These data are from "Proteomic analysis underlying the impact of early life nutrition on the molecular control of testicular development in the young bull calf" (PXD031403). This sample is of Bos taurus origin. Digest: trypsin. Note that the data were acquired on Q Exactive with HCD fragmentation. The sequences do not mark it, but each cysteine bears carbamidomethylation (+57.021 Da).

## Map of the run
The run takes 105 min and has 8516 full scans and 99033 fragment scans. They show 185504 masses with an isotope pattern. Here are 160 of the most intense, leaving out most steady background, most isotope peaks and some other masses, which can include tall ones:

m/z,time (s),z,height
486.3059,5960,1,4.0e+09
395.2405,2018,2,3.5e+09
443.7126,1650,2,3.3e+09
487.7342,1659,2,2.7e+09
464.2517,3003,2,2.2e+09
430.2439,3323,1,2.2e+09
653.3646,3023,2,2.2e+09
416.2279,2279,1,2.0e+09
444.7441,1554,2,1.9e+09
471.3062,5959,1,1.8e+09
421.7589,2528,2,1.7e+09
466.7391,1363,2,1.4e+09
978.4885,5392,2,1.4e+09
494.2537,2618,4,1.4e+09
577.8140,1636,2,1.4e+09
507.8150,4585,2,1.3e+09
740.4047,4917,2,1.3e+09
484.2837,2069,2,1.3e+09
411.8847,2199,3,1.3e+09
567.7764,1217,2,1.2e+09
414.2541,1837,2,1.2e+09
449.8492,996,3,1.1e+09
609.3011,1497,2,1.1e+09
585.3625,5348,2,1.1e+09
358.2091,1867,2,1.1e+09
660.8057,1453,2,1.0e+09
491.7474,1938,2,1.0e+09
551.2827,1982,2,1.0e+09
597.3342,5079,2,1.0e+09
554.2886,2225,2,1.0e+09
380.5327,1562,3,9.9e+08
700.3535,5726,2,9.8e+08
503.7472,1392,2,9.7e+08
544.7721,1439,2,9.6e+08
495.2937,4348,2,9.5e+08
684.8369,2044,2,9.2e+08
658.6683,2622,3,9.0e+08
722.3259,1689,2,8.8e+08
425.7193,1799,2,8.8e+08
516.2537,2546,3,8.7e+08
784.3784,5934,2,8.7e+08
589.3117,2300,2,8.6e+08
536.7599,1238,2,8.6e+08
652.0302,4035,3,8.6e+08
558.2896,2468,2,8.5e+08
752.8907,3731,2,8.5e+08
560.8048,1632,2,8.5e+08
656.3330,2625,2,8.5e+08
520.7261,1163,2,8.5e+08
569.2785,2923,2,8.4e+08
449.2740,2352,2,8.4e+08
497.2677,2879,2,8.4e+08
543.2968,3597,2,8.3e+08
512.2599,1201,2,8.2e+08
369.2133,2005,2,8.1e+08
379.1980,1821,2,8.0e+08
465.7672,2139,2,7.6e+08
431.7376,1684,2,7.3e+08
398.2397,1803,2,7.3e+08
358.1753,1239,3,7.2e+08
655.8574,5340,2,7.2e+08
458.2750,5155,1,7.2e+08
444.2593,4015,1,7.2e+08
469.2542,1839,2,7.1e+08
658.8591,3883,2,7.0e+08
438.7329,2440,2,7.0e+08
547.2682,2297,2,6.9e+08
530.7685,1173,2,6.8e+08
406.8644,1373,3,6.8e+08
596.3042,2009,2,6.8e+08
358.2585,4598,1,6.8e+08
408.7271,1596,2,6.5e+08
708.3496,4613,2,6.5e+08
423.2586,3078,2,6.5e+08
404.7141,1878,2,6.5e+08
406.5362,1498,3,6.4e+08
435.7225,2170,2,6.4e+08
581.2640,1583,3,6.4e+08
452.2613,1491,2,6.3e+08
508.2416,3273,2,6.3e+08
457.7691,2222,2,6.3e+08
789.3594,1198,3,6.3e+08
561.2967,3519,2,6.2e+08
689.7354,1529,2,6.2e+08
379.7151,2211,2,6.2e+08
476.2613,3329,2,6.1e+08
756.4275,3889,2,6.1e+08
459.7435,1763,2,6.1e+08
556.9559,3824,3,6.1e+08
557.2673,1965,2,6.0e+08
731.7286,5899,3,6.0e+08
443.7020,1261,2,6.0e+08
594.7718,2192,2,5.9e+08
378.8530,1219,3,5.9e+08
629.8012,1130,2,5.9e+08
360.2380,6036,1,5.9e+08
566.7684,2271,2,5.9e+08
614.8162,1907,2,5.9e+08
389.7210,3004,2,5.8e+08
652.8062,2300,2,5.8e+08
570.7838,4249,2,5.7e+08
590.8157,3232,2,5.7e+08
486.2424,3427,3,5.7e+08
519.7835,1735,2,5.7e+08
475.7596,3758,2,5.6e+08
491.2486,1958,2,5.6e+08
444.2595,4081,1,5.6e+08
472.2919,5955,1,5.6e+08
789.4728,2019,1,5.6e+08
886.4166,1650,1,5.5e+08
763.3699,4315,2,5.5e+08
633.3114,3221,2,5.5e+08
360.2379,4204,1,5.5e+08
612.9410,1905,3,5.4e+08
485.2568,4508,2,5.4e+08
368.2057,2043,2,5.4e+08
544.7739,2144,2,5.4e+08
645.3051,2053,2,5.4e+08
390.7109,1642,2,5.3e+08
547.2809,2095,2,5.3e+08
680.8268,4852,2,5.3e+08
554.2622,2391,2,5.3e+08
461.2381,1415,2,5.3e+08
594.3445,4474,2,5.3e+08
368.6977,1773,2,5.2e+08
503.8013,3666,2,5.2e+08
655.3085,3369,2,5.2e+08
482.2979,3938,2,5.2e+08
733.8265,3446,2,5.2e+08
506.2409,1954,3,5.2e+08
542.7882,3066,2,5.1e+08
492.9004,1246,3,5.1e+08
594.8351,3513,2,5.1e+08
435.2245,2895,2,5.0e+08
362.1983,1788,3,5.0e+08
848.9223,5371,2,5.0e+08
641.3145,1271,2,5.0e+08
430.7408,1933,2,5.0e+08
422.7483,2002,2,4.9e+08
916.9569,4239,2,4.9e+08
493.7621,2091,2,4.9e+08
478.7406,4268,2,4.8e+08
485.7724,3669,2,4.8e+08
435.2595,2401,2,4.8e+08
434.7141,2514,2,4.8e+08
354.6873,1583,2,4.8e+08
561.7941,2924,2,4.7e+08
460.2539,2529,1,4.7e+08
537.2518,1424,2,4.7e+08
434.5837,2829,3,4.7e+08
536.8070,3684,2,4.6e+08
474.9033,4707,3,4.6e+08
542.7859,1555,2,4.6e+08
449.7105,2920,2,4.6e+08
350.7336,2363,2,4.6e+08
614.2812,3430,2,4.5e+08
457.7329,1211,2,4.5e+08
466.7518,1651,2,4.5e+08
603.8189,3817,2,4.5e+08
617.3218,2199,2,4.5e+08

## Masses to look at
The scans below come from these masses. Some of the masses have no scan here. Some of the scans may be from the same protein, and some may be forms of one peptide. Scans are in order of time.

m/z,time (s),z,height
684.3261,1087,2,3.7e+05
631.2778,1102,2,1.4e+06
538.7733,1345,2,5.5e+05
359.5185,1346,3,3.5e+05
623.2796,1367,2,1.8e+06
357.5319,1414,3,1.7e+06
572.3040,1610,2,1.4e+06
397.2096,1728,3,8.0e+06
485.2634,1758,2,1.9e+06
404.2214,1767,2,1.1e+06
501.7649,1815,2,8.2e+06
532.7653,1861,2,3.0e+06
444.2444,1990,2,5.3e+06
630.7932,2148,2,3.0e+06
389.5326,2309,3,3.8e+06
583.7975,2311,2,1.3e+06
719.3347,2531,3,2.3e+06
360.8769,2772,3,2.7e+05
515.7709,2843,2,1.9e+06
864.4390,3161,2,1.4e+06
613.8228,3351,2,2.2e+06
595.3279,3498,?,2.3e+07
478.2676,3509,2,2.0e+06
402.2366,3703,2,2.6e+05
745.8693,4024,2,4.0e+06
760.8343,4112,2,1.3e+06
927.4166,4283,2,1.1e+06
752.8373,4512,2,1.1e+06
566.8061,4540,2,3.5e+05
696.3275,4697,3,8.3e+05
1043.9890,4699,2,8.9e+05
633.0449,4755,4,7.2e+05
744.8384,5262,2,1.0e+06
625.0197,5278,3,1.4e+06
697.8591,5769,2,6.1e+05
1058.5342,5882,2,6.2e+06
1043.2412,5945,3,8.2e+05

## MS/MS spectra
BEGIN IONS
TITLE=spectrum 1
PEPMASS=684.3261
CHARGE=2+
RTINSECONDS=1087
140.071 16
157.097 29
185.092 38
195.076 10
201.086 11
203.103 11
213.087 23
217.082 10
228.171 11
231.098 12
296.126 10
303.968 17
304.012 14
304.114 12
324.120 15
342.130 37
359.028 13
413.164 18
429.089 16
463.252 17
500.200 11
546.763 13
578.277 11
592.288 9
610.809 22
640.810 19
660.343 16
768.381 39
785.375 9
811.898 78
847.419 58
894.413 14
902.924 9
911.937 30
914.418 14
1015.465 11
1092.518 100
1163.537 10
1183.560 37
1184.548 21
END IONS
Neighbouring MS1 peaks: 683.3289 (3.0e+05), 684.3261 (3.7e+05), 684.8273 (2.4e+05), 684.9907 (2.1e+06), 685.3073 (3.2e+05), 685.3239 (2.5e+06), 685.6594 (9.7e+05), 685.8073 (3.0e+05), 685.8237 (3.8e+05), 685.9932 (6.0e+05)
Potential peptides:
1. SPPATGSTYGSSQK (90%)
Peak labels:
* 914.418 = y9+
* 1015.465 = y10+
* 1183.560 = y12+
* 592.288 = y12++
* 640.810 = y13++
* 185.092 = b2+
* 157.097 = a2+

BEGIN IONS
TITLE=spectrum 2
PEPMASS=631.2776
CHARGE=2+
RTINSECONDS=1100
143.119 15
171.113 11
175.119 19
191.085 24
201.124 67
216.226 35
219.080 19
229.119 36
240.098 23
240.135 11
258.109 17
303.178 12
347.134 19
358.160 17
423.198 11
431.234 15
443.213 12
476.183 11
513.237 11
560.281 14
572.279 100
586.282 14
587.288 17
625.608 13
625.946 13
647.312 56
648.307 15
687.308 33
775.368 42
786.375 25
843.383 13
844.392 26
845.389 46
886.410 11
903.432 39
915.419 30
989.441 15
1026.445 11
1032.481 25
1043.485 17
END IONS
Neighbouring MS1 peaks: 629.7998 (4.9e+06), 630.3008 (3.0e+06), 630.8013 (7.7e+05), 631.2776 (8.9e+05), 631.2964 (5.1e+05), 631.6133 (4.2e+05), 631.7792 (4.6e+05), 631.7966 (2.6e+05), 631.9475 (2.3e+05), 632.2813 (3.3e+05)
Potential peptides:
1. M[Oxidation]AQEVDPQGDR (99%)
Peak labels:
* 175.119 = y1+
* 572.279 = y5+
* 687.308 = y6+
* 786.375 = y7+
* 915.419 = y8+
* 1043.485 = y9+
* 219.080 = b2+
* 347.134 = b3+
* 476.183 = b4+
* 1026.445 = y9-NH3+
* 513.237 = y9-H2O++
* 191.085 = a2+
Likely also present: DLEQQSEQQR [z=2] - b2+ 229.119, y2+ 303.178, b3+ 358.160, y3+ 431.234, y4+ 560.281, y5+ 647.312, y6+ 775.368, y7+ 903.432

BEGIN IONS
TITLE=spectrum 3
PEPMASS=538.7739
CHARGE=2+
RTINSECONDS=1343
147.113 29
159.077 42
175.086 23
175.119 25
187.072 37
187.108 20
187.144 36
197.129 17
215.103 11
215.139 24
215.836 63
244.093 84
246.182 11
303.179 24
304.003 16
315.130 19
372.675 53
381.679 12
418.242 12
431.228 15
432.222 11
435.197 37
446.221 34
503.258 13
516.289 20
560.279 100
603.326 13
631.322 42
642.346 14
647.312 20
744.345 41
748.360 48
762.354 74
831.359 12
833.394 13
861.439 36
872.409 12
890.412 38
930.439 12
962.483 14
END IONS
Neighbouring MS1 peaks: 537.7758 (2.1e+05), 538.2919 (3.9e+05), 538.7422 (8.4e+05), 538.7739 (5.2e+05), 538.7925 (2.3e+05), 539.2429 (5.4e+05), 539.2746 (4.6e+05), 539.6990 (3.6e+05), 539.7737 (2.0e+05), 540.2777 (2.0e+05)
Potential peptides:
1. RYDPVPSDK (90%)
Peak labels:
* 147.113 = y1+
* 446.221 = y4+
* 642.346 = y6+
* 435.197 = b3+
* 631.322 = b5+
* 930.439 = b8+
* 215.103 = y4-NH3++
* 603.326 = a5+

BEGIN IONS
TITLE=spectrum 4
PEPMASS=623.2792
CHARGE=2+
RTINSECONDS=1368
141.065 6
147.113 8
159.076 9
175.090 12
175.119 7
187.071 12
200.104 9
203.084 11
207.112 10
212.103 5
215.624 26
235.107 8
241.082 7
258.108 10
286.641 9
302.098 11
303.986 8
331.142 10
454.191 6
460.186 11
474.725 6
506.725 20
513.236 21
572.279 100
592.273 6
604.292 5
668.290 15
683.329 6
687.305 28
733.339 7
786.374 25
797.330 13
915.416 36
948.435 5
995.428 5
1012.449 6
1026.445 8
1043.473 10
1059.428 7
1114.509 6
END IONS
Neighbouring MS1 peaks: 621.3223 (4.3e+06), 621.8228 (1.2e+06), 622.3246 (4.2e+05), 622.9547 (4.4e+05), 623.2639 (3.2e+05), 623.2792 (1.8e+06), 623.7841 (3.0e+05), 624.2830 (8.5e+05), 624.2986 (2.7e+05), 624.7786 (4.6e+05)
Against scan 2, the neutral mass is about 16.00 Da lighter. The peaks in common include scan 2's y1+, y5+, y6+, y7+, y8+ and y9+. Moved by the same mass: scan 2's b2+ to 203.084, b3+ to 331.142, b4+ to 460.186.
Potential peptides:
1. MAQEVDPQGDR (99%)
Peak labels:
* 175.119 = y1+
* 572.279 = y5+
* 286.641 = y5++
* 687.305 = y6+
* 786.374 = y7+
* 915.416 = y8+
* 1043.473 = y9+
* 1114.509 = y10+
* 203.084 = b2+
* 331.142 = b3+
* 460.186 = b4+
* 1026.445 = y9-NH3+
* 513.236 = y9-H2O++
* 175.090 = a2+
* 200.104 = int. AQ
* 258.108 = int. QE
Likely also present: GEDFESM[Oxidation]DATK [z=2] - y1+ 147.113, b2+ 187.071, b3+ 302.098, y6+ 668.290, y7+ 797.330, y9+ 1059.428

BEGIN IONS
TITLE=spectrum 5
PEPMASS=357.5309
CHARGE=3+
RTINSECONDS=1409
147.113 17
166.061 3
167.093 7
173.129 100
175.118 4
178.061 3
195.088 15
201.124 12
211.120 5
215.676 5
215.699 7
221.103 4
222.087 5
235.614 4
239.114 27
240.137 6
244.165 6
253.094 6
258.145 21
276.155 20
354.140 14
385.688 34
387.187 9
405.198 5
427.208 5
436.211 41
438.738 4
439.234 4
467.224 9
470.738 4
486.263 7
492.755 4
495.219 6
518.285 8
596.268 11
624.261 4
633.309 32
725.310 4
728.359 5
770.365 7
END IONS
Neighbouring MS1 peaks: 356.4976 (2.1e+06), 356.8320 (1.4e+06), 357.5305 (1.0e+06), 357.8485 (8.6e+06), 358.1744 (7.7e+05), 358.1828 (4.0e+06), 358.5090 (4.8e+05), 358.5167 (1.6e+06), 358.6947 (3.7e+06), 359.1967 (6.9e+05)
Potential peptides:
1. LQGHLM[Oxidation]TVR (55%)
2. MPPINLQEK selected as M+1 (15%)
Different peptides fit this precursor.
Peak labels, taking the likeliest candidate:
* 175.118 = y1+
* 258.145 = y6+++
* 470.738 = y8-NH3++
Likely also present: SITHDIEEK [z=3] - y1+ 147.113, b2+ 201.124, y2+ 276.155, y3+ 405.198, y4+ 518.285, y5+ 633.309, y6+ 770.365

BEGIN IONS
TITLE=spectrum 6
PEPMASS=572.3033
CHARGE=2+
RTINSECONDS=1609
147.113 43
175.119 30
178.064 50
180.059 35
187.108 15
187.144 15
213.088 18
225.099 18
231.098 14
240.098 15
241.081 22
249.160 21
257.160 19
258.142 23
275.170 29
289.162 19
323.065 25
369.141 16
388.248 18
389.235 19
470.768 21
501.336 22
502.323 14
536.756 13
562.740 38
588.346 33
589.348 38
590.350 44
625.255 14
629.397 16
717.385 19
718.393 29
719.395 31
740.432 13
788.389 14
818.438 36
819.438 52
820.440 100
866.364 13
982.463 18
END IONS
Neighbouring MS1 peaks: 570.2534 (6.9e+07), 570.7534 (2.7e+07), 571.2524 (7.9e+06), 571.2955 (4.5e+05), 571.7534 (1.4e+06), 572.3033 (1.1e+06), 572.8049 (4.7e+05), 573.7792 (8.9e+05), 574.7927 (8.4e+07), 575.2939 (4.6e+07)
Potential peptides:
1. EEQQQLLQK (99%)
Peak labels:
* 147.113 = y1+
* 275.170 = y2+
* 388.248 = y3+
* 501.336 = y4+
* 629.397 = y5+
* 257.160 = y2-H2O+
* 258.142 = y2-NH3+
* 740.432 = y6-NH3+
* 241.081 = b2-H2O+
* 369.141 = b3-H2O+
* 625.255 = b5-H2O+
* 231.098 = a2+

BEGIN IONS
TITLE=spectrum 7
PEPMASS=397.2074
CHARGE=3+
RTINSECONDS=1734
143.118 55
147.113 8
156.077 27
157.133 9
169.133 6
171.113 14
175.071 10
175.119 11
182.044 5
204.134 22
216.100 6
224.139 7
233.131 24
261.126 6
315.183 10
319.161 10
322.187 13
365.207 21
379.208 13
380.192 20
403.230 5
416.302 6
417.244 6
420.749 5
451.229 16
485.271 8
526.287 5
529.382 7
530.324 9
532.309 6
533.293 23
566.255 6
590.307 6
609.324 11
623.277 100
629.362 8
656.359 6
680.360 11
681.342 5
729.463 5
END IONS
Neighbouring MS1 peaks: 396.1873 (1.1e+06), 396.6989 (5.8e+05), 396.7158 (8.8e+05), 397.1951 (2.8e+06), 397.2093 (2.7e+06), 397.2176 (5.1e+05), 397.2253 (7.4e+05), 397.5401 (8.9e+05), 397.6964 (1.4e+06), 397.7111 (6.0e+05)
Potential peptides:
1. DSEEAEIIRK (90%)
Peak labels:
* 147.113 = y1+
* 416.302 = y3+
* 529.382 = y4+
* 729.463 = y6+
* 420.749 = y7-H2O++
* 485.271 = y8-H2O++
* 175.071 = a2+

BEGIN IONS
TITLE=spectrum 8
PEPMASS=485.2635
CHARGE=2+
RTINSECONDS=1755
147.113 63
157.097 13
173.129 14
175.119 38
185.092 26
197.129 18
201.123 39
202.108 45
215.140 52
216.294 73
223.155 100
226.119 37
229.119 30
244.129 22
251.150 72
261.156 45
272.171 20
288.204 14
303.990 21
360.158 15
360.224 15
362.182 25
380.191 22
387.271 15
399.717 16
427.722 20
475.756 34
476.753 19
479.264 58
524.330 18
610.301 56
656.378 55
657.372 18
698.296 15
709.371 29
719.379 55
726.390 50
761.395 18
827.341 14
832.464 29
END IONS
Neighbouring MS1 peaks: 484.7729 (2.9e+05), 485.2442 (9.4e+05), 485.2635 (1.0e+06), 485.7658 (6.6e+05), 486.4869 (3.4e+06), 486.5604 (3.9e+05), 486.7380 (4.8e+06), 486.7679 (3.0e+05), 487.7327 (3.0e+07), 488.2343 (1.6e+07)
Potential peptides:
1. HIEVMVNK (99%)
Peak labels:
* 147.113 = y1+
* 261.156 = y2+
* 360.224 = y3+
* 719.379 = y6+
* 832.464 = y7+
* 251.150 = b2+
* 380.191 = b3+
* 479.264 = b4+
* 610.301 = b5+
* 709.371 = b6+
* 244.129 = y2-NH3+
* 362.182 = b3-H2O+
* 223.155 = a2+
* 476.753 = precursor-NH3++
* 201.123 = int. EV-CO
* 229.119 = int. EV
* 360.158 = int. EVM

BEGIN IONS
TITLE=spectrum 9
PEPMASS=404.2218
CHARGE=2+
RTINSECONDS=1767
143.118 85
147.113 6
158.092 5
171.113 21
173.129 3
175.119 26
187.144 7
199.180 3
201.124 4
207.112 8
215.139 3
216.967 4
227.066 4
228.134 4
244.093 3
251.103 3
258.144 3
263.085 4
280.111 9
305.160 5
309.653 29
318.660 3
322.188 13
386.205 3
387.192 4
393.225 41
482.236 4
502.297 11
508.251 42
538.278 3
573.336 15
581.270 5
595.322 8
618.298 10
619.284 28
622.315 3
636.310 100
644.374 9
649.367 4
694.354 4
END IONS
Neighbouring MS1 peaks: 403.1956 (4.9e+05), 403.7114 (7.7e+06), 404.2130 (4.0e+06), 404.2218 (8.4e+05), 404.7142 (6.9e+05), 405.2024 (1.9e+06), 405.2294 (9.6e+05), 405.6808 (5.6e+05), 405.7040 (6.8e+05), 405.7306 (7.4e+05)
Potential peptides:
1. YAGEVLR (75%)
2. LSVEGFR (10%)
Different peptides fit this precursor.
Peak labels, taking the likeliest candidate:
* 175.119 = y1+
* 573.336 = y5+
* 644.374 = y6+
* 158.092 = y1-NH3+
* 207.112 = a2+

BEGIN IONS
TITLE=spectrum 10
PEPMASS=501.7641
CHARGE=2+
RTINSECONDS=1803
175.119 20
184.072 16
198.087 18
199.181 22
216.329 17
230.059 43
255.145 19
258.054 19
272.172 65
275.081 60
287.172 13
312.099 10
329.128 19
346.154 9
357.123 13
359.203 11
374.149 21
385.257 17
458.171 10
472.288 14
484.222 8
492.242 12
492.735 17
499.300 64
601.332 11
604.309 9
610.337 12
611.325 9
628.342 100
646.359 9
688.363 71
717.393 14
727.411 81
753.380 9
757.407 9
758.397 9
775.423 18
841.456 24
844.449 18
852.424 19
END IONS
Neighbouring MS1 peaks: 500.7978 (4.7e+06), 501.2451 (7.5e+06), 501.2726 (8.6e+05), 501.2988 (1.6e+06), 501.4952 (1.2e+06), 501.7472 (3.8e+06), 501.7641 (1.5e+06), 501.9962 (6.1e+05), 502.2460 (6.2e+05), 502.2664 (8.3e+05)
Potential peptides:
1. ASGVSELSPR (99%)
Peak labels:
* 175.119 = y1+
* 272.172 = y2+
* 359.203 = y3+
* 472.288 = y4+
* 601.332 = y5+
* 688.363 = y6+
* 844.449 = y8+
* 255.145 = y2-NH3+
* 198.087 = b3-H2O+
Likely also present: CNVENLPR [z=2] - b2+ 275.081, b3+ 374.149, y3+ 385.257, y4+ 499.300, y5+ 628.342, y6+ 727.411, y7+ 841.456

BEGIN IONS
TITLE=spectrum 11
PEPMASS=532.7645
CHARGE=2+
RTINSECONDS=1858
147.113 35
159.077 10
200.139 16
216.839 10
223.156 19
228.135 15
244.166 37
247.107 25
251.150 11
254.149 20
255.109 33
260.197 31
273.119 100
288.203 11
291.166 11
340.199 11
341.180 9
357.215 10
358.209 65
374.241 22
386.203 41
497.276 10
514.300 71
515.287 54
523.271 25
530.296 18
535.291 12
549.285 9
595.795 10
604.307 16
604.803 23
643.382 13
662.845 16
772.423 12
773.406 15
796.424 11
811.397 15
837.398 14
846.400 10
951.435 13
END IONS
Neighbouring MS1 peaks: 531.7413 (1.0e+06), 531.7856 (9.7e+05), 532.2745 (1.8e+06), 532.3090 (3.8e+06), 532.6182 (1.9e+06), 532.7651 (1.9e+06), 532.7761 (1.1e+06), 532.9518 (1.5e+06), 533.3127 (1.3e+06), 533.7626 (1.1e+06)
Potential peptides:
1. INGNMGLAM[Oxidation]K (85%)
2. INGNM[Oxidation]GLAMK (5%)
These differ only in where the modification sits.
Peak labels, taking the likeliest candidate:
* 147.113 = y1+
* 535.291 = y5+
* 837.398 = y8+
* 951.435 = y9+
* 228.135 = b2+
* 200.139 = a2+

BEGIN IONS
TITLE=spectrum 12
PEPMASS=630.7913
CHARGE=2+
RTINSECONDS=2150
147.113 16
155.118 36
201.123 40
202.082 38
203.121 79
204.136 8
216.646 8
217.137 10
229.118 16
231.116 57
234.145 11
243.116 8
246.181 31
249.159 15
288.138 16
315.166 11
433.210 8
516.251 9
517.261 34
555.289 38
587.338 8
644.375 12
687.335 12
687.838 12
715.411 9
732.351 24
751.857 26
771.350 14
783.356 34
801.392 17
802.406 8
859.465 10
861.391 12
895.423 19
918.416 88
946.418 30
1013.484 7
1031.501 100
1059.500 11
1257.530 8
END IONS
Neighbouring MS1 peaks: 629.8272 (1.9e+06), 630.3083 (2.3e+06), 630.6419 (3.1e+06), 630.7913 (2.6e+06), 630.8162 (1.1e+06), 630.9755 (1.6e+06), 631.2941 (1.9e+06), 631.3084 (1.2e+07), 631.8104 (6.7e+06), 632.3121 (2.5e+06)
Potential peptides:
1. SNLYSQYEEK (90%)
Peak labels:
* 147.113 = y1+
* 783.356 = y6+
* 946.418 = y7+
* 1059.500 = y8+
* 202.082 = b2+
* 315.166 = b3+

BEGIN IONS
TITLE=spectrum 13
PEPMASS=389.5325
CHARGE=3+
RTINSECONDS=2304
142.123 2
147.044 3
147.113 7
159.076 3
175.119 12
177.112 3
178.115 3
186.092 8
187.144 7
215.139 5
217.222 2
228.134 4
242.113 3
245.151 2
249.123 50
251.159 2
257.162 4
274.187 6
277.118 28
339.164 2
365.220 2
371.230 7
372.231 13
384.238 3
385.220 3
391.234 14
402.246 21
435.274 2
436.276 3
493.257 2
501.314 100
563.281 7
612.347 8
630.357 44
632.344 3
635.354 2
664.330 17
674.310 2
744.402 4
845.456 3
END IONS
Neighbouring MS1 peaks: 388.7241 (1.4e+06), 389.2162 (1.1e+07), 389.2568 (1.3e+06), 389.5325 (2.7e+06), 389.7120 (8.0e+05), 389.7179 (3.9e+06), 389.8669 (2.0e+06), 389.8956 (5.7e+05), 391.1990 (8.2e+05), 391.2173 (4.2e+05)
Potential peptides:
1. YGTTLEHFAK (90%)
Peak labels:
* 147.113 = y1+
* 365.220 = y3+
* 744.402 = y6+
* 845.456 = y7+
* 493.257 = y9-H2O++

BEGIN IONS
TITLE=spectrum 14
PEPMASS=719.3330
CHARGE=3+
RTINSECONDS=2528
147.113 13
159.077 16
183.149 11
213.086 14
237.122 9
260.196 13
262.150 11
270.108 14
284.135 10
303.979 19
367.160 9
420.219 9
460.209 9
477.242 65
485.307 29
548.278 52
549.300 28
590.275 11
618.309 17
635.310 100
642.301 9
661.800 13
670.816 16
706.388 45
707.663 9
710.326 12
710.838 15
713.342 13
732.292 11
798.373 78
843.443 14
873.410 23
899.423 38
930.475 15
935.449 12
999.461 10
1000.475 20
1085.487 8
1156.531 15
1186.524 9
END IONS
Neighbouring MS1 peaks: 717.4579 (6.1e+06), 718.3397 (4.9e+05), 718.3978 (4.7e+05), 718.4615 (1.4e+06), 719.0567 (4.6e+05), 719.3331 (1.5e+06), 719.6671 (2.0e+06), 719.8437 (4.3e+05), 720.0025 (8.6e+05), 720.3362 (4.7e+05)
Potential peptides:
1. ASESSKPWPDATTYSAGSASR (99%)
Peak labels:
* 262.150 = y2+
* 420.219 = y4+
* 477.242 = y5+
* 548.278 = y6+
* 635.310 = y7+
* 798.373 = y8+
* 899.423 = y9+
* 1000.475 = y10+
* 1186.524 = y12+
* 642.301 = y13++
* 999.461 = y19++
* 159.077 = b2+
* 590.275 = b6+
* 873.410 = b8+
* 1085.487 = b10+
* 1156.531 = b11+
* 460.209 = y5-NH3+
* 270.108 = b3-H2O+
* 670.816 = b13-H2O++
* 213.086 = int. PD

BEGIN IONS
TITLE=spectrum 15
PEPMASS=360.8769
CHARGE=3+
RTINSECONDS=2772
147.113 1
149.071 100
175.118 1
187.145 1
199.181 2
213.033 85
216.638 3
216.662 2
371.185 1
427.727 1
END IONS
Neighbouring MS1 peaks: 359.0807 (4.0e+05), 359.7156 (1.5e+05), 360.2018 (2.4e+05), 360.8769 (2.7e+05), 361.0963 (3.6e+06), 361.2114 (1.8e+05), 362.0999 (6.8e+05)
Potential peptides:
1. LLLGSDHGLR (90%)
Peak labels:
* 175.118 = y1+
* 371.185 = y7++
* 427.727 = y8++
* 199.181 = a2+

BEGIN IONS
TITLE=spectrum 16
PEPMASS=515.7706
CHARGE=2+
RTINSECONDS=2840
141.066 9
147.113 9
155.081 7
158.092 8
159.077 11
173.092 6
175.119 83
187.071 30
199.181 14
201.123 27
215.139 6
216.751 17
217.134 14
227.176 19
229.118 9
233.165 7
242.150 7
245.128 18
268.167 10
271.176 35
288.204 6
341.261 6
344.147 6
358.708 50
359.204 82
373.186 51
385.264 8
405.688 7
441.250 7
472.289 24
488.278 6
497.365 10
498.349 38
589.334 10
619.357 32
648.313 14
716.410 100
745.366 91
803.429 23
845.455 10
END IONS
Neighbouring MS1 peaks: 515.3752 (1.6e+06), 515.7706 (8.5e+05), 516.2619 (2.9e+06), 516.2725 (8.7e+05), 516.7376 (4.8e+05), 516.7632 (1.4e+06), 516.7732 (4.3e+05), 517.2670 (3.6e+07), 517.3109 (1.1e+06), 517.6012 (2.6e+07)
Potential peptides:
1. ATIPCLAER (99%)
Peak labels:
* 175.119 = y1+
* 488.278 = y4+
* 648.313 = y5+
* 745.366 = y6+
* 373.186 = y6++
* 173.092 = b2+
* 158.092 = y1-NH3+
* 155.081 = b2-H2O+
* 268.167 = b3-H2O+

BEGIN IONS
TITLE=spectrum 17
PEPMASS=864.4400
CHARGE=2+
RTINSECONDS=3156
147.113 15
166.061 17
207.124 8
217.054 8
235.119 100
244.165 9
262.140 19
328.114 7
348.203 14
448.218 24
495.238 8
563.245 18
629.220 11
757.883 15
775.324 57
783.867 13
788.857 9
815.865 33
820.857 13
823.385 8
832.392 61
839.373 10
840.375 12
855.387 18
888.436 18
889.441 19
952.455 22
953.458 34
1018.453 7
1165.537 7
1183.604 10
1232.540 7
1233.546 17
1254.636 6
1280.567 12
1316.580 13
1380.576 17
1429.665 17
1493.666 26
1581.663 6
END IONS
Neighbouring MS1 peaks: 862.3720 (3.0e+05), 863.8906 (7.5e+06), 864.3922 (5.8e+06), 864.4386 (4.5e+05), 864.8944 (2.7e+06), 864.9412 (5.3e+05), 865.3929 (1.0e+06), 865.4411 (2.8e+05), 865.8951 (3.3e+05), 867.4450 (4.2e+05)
Potential peptides:
1. VNPYAGGDGLQNNLAPK (90%)
Peak labels:
* 147.113 = y1+
* 244.165 = y2+
* 1183.604 = y12+
* 1254.636 = y13+
* 757.883 = y15++

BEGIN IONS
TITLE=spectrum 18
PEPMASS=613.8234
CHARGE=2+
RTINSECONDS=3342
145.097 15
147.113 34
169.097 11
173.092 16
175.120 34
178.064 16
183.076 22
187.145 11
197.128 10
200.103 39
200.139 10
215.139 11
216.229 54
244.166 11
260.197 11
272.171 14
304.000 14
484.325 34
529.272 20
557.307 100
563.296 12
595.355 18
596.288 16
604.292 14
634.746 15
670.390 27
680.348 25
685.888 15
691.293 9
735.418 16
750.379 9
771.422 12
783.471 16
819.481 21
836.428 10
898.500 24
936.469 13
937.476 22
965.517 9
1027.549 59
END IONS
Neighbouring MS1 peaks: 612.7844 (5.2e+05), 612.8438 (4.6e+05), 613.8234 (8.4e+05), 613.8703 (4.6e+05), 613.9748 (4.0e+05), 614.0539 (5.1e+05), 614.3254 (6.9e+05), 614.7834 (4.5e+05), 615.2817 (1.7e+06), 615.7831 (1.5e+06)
Potential peptides:
1. AQEDLIPAVDR (99%)
Peak labels:
* 175.120 = y1+
* 557.307 = y5+
* 670.390 = y6+
* 783.471 = y7+
* 898.500 = y8+
* 1027.549 = y9+
* 200.103 = b2+
* 183.076 = b2-NH3+
* 750.379 = b7-NH3+

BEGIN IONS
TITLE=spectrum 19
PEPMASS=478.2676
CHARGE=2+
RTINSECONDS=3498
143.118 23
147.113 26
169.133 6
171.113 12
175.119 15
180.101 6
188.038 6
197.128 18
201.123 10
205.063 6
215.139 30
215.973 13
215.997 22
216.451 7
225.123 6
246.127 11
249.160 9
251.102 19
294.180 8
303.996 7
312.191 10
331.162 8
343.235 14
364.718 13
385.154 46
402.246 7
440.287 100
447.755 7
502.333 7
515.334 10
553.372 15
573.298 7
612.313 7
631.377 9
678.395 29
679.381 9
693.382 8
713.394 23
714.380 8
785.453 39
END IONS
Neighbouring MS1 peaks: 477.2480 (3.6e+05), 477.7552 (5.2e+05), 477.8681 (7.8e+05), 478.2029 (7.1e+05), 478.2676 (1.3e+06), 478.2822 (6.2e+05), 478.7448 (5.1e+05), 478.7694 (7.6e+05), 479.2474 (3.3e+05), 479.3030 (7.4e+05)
Potential peptides:
1. ELCLPPVK (99%)
Peak labels:
* 147.113 = y1+
* 343.235 = y3+
* 440.287 = y4+
* 553.372 = y5+
* 713.394 = y6+
* 225.123 = b2-H2O+
* 385.154 = b3-H2O+
* 215.139 = a2+
* 169.133 = int. PV-CO
* 197.128 = int. PV
* 294.180 = int. PPV

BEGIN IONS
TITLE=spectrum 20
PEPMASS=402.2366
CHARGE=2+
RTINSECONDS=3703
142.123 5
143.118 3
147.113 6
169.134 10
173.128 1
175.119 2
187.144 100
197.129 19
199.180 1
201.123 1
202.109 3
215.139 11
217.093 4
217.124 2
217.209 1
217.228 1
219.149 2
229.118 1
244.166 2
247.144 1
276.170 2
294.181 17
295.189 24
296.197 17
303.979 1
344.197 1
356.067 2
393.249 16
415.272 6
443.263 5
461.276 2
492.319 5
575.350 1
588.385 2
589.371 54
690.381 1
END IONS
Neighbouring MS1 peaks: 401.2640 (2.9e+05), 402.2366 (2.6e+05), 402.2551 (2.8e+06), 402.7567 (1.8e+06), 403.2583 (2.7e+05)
Potential peptides:
1. LDIFAPK (90%)
Peak labels:
* 147.113 = y1+
* 244.166 = y2+
* 575.350 = y5+
* 690.381 = y6+
* 229.118 = b2+
* 201.123 = a2+

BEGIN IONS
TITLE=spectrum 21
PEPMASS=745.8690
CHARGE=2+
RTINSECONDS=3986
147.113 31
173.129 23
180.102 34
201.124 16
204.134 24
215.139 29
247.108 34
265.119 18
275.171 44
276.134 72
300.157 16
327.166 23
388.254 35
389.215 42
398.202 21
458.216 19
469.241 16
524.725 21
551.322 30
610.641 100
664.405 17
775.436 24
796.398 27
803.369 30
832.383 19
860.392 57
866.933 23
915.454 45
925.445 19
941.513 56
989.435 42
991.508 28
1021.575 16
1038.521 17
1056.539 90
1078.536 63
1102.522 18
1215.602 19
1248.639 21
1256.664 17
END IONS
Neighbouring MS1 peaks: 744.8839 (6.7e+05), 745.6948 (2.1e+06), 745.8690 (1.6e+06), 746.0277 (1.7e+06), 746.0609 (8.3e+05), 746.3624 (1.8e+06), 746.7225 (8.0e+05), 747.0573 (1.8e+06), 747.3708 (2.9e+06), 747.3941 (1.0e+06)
Potential peptides:
1. FQLLEGPPETM[Oxidation]GR (90%)
Peak labels:
* 803.369 = y7+
* 860.392 = y8+
* 989.435 = y9+
* 1102.522 = y10+
* 1215.602 = y11+
* 276.134 = b2+
* 389.215 = b3+
* 796.398 = y8-CH4SO+
* 1038.521 = y10-CH4SO+
* 300.157 = int. LEG
Likely also present: IM[Oxidation]KGEADAM[Oxidation]SLDGGYLYIAGK [z=3] - y1+ 147.113, y2+ 204.134, y3+ 275.171, y4+ 388.254, y6+ 664.405, b8+ 832.383, y9+ 941.513, y10+ 1056.539

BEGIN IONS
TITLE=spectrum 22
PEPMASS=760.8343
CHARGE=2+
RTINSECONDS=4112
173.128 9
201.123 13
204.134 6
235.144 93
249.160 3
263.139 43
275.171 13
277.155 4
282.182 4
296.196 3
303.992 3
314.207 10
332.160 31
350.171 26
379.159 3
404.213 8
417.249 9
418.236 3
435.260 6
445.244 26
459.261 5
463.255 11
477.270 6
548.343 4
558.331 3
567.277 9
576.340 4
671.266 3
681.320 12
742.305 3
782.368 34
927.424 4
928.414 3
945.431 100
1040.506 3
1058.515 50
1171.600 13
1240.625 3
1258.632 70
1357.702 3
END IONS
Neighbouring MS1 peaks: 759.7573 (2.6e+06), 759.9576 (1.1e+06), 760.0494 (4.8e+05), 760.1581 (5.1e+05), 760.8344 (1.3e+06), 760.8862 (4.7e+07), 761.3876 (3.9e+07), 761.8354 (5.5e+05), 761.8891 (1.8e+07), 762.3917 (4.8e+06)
Potential peptides:
1. MAFM[Oxidation]VQSPM[Oxidation]FDGK (30%)
2. M[Oxidation]AFM[Oxidation]VQSPMFDGK (25%)
These differ only in where the modification sits.
Peak labels, taking the likeliest candidate:
* 204.134 = y2+
Likely also present: YVSLIYTNYEAGK [z=2] - b2+ 263.139, y3+ 275.171, b3+ 350.171, y4+ 404.213, b4+ 463.255, y5+ 567.277, b5+ 576.340, y6+ 681.320, y7+ 782.368, y8+ 945.431, y9+ 1058.515, y10+ 1171.600, y11+ 1258.632, y12+ 1357.702

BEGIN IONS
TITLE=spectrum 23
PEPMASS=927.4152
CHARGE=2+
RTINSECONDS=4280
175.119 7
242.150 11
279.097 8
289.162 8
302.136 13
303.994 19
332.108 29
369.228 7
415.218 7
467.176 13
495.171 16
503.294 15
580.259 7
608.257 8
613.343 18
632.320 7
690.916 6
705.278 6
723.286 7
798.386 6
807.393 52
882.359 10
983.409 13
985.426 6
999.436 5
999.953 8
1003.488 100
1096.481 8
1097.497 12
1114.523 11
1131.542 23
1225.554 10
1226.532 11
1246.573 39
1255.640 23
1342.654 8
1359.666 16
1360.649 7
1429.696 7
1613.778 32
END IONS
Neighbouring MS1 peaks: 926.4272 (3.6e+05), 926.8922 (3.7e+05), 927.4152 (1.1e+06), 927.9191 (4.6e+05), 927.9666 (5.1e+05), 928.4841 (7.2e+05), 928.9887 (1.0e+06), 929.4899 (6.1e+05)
Potential peptides: no peptide assigned

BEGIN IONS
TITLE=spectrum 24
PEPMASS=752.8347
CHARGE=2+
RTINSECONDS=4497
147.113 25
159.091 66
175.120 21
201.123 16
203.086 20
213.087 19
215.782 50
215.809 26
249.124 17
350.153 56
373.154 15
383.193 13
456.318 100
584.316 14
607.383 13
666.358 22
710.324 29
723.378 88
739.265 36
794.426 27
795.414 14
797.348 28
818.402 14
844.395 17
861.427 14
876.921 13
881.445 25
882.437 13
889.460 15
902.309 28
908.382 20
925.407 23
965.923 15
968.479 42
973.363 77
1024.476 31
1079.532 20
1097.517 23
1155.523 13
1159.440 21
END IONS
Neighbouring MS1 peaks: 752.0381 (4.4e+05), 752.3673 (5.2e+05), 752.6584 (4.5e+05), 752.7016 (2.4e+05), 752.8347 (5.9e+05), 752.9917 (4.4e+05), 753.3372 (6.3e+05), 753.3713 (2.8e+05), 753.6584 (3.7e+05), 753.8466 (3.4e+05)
Potential peptides:
1. MAFMVQSPM[Oxidation]FDGK (99%)
Peak labels:
* 147.113 = y1+
* 710.324 = y6+
* 797.348 = y7+
* 925.407 = y8+
* 1024.476 = y9+
* 1155.523 = y10+
* 203.086 = b2+
* 350.153 = b3+
* 908.382 = y8-NH3+

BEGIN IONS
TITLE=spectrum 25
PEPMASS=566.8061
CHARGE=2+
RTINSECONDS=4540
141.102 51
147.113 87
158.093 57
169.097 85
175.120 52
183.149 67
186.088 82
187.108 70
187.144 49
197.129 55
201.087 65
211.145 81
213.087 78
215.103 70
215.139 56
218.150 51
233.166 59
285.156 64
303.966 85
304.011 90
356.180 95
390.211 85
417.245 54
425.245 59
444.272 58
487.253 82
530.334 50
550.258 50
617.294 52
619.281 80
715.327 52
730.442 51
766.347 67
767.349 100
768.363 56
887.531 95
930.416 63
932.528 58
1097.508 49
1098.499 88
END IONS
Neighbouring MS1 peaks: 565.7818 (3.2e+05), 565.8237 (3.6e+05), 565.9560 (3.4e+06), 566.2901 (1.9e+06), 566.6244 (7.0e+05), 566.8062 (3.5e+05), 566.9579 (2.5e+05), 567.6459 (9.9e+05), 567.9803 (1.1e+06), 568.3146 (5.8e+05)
Potential peptides: none found

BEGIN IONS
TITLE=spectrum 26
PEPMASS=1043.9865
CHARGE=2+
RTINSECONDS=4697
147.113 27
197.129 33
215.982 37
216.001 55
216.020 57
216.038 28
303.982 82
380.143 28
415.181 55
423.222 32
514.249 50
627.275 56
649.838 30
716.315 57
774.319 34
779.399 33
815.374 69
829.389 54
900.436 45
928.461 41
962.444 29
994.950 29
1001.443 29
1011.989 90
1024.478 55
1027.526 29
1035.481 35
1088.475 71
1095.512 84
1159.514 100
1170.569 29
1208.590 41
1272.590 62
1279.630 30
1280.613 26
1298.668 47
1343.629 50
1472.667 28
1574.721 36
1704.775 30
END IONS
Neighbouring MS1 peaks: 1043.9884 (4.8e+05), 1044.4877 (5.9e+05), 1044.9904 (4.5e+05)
Potential peptides:
1. VPSTETEALASNLM[Oxidation]GM[Oxidation]FEK (99%)
Peak labels:
* 147.113 = y1+
* 423.222 = y3+
* 627.275 = y5+
* 774.319 = y6+
* 1001.443 = y8+
* 1088.475 = y9+
* 1159.514 = y10+
* 1272.590 = y11+
* 1343.629 = y12+
* 1472.667 = y13+
* 197.129 = b2+
* 514.249 = b5+
* 815.374 = b8+
* 928.461 = b9+
* 1024.478 = y9-CH4SO+
* 1095.512 = y10-CH4SO+
* 1208.590 = y11-CH4SO+
* 1279.630 = y12-CH4SO+
* 1011.989 = precursor-CH4SO++
* 1035.481 = precursor-NH3++
* 415.181 = int. PSTE

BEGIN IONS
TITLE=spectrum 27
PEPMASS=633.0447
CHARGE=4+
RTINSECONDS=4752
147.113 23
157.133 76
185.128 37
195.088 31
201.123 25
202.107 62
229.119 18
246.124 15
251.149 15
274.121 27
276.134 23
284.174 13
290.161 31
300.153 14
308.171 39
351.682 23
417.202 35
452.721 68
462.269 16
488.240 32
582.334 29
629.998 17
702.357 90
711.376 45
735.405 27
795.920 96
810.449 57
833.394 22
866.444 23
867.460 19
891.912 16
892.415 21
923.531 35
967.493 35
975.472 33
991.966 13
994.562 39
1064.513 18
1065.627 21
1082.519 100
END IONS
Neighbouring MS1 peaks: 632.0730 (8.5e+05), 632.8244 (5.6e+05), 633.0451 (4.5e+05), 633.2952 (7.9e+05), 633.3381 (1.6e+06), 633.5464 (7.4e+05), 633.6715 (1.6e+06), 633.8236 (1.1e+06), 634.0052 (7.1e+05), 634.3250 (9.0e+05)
Potential peptides:
1. ICSWSLDMLSHPQDSM[Oxidation]ELVHK (60%)
2. ICSWSLDM[Oxidation]LSHPQDSMELVHK (30%)
These differ only in where the modification sits.
Peak labels, taking the likeliest candidate:
* 147.113 = y1+
* 284.174 = y2+
* 891.912 = y15++
* 991.966 = y17++
* 274.121 = b2+
* 246.124 = a2+
* 892.415 = y15++ isotope
Likely also present: HGLPPAEMAALVEHINAK [z=3] - b2+ 195.088, b3+ 308.171, y5+ 582.334, b7+ 702.357, y6+ 711.376, y7+ 810.449, b8+ 833.394, y8+ 923.531, b10+ 975.472, y9+ 994.562

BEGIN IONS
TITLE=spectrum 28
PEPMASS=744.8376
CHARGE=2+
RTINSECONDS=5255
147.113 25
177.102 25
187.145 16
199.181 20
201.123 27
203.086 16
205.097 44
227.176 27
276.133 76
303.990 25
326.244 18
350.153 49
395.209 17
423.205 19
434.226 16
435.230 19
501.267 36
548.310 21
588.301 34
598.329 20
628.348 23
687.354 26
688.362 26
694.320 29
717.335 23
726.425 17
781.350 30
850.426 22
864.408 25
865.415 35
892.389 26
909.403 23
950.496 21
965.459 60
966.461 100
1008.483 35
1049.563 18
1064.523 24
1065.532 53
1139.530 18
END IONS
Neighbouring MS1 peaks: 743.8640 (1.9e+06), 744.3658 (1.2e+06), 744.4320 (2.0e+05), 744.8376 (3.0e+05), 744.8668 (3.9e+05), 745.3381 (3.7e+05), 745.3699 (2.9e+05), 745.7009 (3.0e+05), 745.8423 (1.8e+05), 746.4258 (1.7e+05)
Compared with scan 24, this peptide measures about 15.99 Da lighter. Shared peaks include scan 24's b2+, b3+ and y1+. Moved by the same mass: scan 24's y6+ to 694.320, y7+ to 781.350, y8+ to 909.403, y9+ to 1008.483, y10+ to 1139.530.
Potential peptides:
1. MAFMVQSPMFDGK (99%)
Peak labels:
* 147.113 = y1+
* 694.320 = y6+
* 781.350 = y7+
* 909.403 = y8+
* 1008.483 = y9+
* 1139.530 = y10+
* 203.086 = b2+
* 350.153 = b3+
* 892.389 = b8+
* 864.408 = a8+

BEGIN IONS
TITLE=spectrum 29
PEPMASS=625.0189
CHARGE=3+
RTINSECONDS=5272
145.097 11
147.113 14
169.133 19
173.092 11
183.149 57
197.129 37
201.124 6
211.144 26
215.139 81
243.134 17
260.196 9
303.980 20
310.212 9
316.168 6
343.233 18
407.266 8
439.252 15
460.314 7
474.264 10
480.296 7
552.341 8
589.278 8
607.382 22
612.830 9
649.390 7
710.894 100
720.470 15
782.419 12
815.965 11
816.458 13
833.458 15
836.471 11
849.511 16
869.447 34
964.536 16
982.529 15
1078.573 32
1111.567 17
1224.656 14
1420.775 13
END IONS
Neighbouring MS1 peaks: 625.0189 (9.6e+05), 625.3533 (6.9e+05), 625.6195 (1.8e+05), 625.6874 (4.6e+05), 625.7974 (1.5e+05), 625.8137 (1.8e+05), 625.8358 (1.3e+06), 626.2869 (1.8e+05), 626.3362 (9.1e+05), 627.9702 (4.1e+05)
Potential peptides:
1. EIPIPVLEISSSQHPVK (99%)
Peak labels:
* 147.113 = y1+
* 343.233 = y3+
* 480.296 = y4+
* 782.419 = y7+
* 869.447 = y8+
* 982.529 = y9+
* 1111.567 = y10+
* 1224.656 = y11+
* 612.830 = y11++
* 1420.775 = y13+
* 710.894 = y13++
* 815.965 = y15++
* 243.134 = b2+
* 649.390 = b6+
* 215.139 = a2+
* 169.133 = int. PV-CO
* 183.149 = int. IP-CO
* 197.129 = int. PV
* 201.124 = int. IS
* 211.144 = int. IP
* 310.212 = int. IPV
* 407.266 = int. PIPV
* 439.252 = int. PVLE
* 552.341 = int. PVLEI
Likely also present: ATNDEIFSILK [z=2] - b2+ 173.092, y2+ 260.196, y4+ 460.314, y5+ 607.382, y7+ 849.511, y8+ 964.536, y9+ 1078.573

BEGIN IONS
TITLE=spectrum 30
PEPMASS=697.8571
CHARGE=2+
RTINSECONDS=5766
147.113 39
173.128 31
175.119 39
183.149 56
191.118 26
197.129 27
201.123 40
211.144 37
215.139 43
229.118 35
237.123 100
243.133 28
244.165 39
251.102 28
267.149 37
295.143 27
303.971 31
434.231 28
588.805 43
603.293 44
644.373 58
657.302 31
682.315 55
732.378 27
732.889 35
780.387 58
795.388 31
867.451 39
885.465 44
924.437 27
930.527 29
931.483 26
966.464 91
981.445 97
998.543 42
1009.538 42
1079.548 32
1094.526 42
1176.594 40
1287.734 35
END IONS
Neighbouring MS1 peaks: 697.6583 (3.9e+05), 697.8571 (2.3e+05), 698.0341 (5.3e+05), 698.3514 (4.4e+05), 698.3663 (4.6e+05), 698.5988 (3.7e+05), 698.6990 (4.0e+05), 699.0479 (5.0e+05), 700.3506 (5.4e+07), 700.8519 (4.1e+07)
Potential peptides:
1. AFPLWYEEALR (99%)
Peak labels:
* 175.119 = y1+
* 780.387 = y6+
* 966.464 = y7+
* 1079.548 = y8+
* 1176.594 = y9+
* 588.805 = y9++
* 191.118 = a2+

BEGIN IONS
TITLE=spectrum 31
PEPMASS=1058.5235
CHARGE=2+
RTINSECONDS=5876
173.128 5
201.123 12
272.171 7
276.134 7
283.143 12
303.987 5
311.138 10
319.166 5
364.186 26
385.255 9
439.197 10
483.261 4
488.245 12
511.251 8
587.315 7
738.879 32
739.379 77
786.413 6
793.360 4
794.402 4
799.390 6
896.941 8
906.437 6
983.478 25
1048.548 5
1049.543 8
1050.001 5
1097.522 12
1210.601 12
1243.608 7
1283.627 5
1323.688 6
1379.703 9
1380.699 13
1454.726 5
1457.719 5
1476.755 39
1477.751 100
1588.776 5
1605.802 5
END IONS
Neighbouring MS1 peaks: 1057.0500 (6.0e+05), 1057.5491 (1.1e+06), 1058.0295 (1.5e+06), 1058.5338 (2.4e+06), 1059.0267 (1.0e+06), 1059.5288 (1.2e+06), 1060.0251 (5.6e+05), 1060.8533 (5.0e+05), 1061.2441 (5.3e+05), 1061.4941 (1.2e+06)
Potential peptides:
1. AGLSDAFMILNPSPDVPESR (90%)
Peak labels:
* 488.245 = y4+
* 587.315 = y5+
* 799.390 = y7+
* 983.478 = y9+
* 1097.522 = y10+
* 1210.601 = y11+
* 1323.688 = y12+
* 1454.726 = y13+
* 793.360 = b8+
* 906.437 = b9+
* 1050.001 = precursor-NH3++

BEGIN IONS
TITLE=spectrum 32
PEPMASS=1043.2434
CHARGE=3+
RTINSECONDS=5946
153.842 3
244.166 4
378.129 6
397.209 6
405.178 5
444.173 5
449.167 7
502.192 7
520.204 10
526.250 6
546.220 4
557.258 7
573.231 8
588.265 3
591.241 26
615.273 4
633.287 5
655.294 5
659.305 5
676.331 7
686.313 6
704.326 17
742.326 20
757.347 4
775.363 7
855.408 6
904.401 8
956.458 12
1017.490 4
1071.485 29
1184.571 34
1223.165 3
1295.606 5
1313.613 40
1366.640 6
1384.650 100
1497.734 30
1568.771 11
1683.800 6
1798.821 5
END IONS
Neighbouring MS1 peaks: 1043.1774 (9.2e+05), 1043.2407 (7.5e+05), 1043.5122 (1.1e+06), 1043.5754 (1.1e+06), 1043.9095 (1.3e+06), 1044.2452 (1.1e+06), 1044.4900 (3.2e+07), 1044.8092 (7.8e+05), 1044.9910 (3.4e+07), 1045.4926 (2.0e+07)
Potential peptides:
1. SLQELLSTHLLSPWGAEVKVEPVEAVAPK (60%)
Peak labels:
* 244.166 = y2+

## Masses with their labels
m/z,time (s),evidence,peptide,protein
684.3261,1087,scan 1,SPPATGSTYGSSQK,THRAP3
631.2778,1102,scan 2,M[Oxidation]AQEVDPQGDR,MX1
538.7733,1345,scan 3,RYDPVPSDK,SHFL
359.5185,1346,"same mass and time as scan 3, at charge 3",RYDPVPSDK,SHFL
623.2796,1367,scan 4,MAQEVDPQGDR,MX1
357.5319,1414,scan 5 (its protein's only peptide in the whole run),LQGHLM[Oxidation]TVR (uncertain),"Thrombomodulin (A0A3Q1MBI9), if the peptide is right (rests on one peptide)"
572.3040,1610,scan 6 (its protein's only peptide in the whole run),EEQQQLLQK,ERCC3 (rests on one peptide)
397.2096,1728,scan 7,DSEEAEIIRK,PARP1
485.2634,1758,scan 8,HIEVMVNK,SCP2
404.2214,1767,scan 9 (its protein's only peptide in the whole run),YAGEVLR (uncertain),"TSPAN13, if the peptide is right (rests on one peptide)"
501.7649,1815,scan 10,ASGVSELSPR,THRAP3
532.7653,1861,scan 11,INGNMGLAM[Oxidation]K (site uncertain),SCP2
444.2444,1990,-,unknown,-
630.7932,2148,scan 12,SNLYSQYEEK,MX1
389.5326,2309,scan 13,YGTTLEHFAK,SCP2
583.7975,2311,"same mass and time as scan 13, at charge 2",YGTTLEHFAK,SCP2
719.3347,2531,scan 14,ASESSKPWPDATTYSAGSASR,THRAP3
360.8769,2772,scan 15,LLLGSDHGLR,PRPF40B
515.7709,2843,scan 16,ATIPCLAER,MX1
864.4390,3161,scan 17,VNPYAGGDGLQNNLAPK,PLXDC1
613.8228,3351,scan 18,AQEDLIPAVDR,SHFL
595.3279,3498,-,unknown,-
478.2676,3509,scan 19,ELCLPPVK,ISCU
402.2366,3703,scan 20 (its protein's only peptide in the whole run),LDIFAPK,SLC35E3 (rests on one peptide)
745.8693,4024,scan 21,FQLLEGPPETM[Oxidation]GR,GDI1
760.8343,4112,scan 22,MAFM[Oxidation]VQSPM[Oxidation]FDGK (only a guess),"a variant or close relative of PARP1, if the peptide is right"
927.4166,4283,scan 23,unknown,-
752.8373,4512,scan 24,MAFMVQSPM[Oxidation]FDGK,a variant or close relative of PARP1
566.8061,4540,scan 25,unknown,-
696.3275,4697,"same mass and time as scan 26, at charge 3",VPSTETEALASNLM[Oxidation]GM[Oxidation]FEK,GDI1
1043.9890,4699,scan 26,VPSTETEALASNLM[Oxidation]GM[Oxidation]FEK,GDI1
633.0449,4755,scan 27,ICSWSLDMLSHPQDSM[Oxidation]ELVHK (site uncertain),DYNC1I2
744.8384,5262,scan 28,MAFMVQSPMFDGK,a variant or close relative of PARP1
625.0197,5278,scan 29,EIPIPVLEISSSQHPVK,PLXDC1
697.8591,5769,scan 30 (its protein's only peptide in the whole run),AFPLWYEEALR,MAGE family member A10 (F1MWS7) (rests on one peptide)
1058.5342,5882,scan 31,AGLSDAFMILNPSPDVPESR,PLXDC1
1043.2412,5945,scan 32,SLQELLSTHLLSPWGAEVKVEPVEAVAPK (uncertain),"a variant or close relative of PARP1, if the peptide is right"

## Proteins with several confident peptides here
- Scans 1, 10 and 14: 3 peptides of Thyroid hormone receptor associated protein 3 (THRAP3, A0A3Q1NI32). These scans cover residues 216-246 and 321-334 of its 958 residues.
- Scans 2, 4, 12 and 16: 3 peptides of Interferon-induced GTP-binding protein Mx1 (MX1, P79135). These scans cover residues 28-37, 220-230 and 307-315 of its 648 residues.
- Scans 3 and 18: 2 peptides of Shiftless antiviral inhibitor of ribosomal frameshifting protein homolog (SHFL, Q32L09). These scans cover residues 98-108 and 138-146 of its 290 residues.
- Scans 7, 24 and 28: 2 peptides of Poly [ADP-ribose] polymerase 1 (PARP1, P18493) or of its close relatives. Scans 22 and 32 may belong here too.
- Scans 8, 11 and 13: 3 peptides of Sterol carrier protein 2 (SCP2, P07857). These scans cover residues 142-149, 173-182 and 521-530 of its 543 residues.
- Scans 17, 29 and 31: 3 peptides of Plexin domain containing 1 (PLXDC1, A0AAF6DMC5). These scans cover residues 417-453 and 580-596 of its 680 residues.
- Scans 21 and 26: 2 peptides of Rab GDP dissociation inhibitor alpha (GDI1, P21856). These scans cover residues 56-68 and 119-137 of its 447 residues.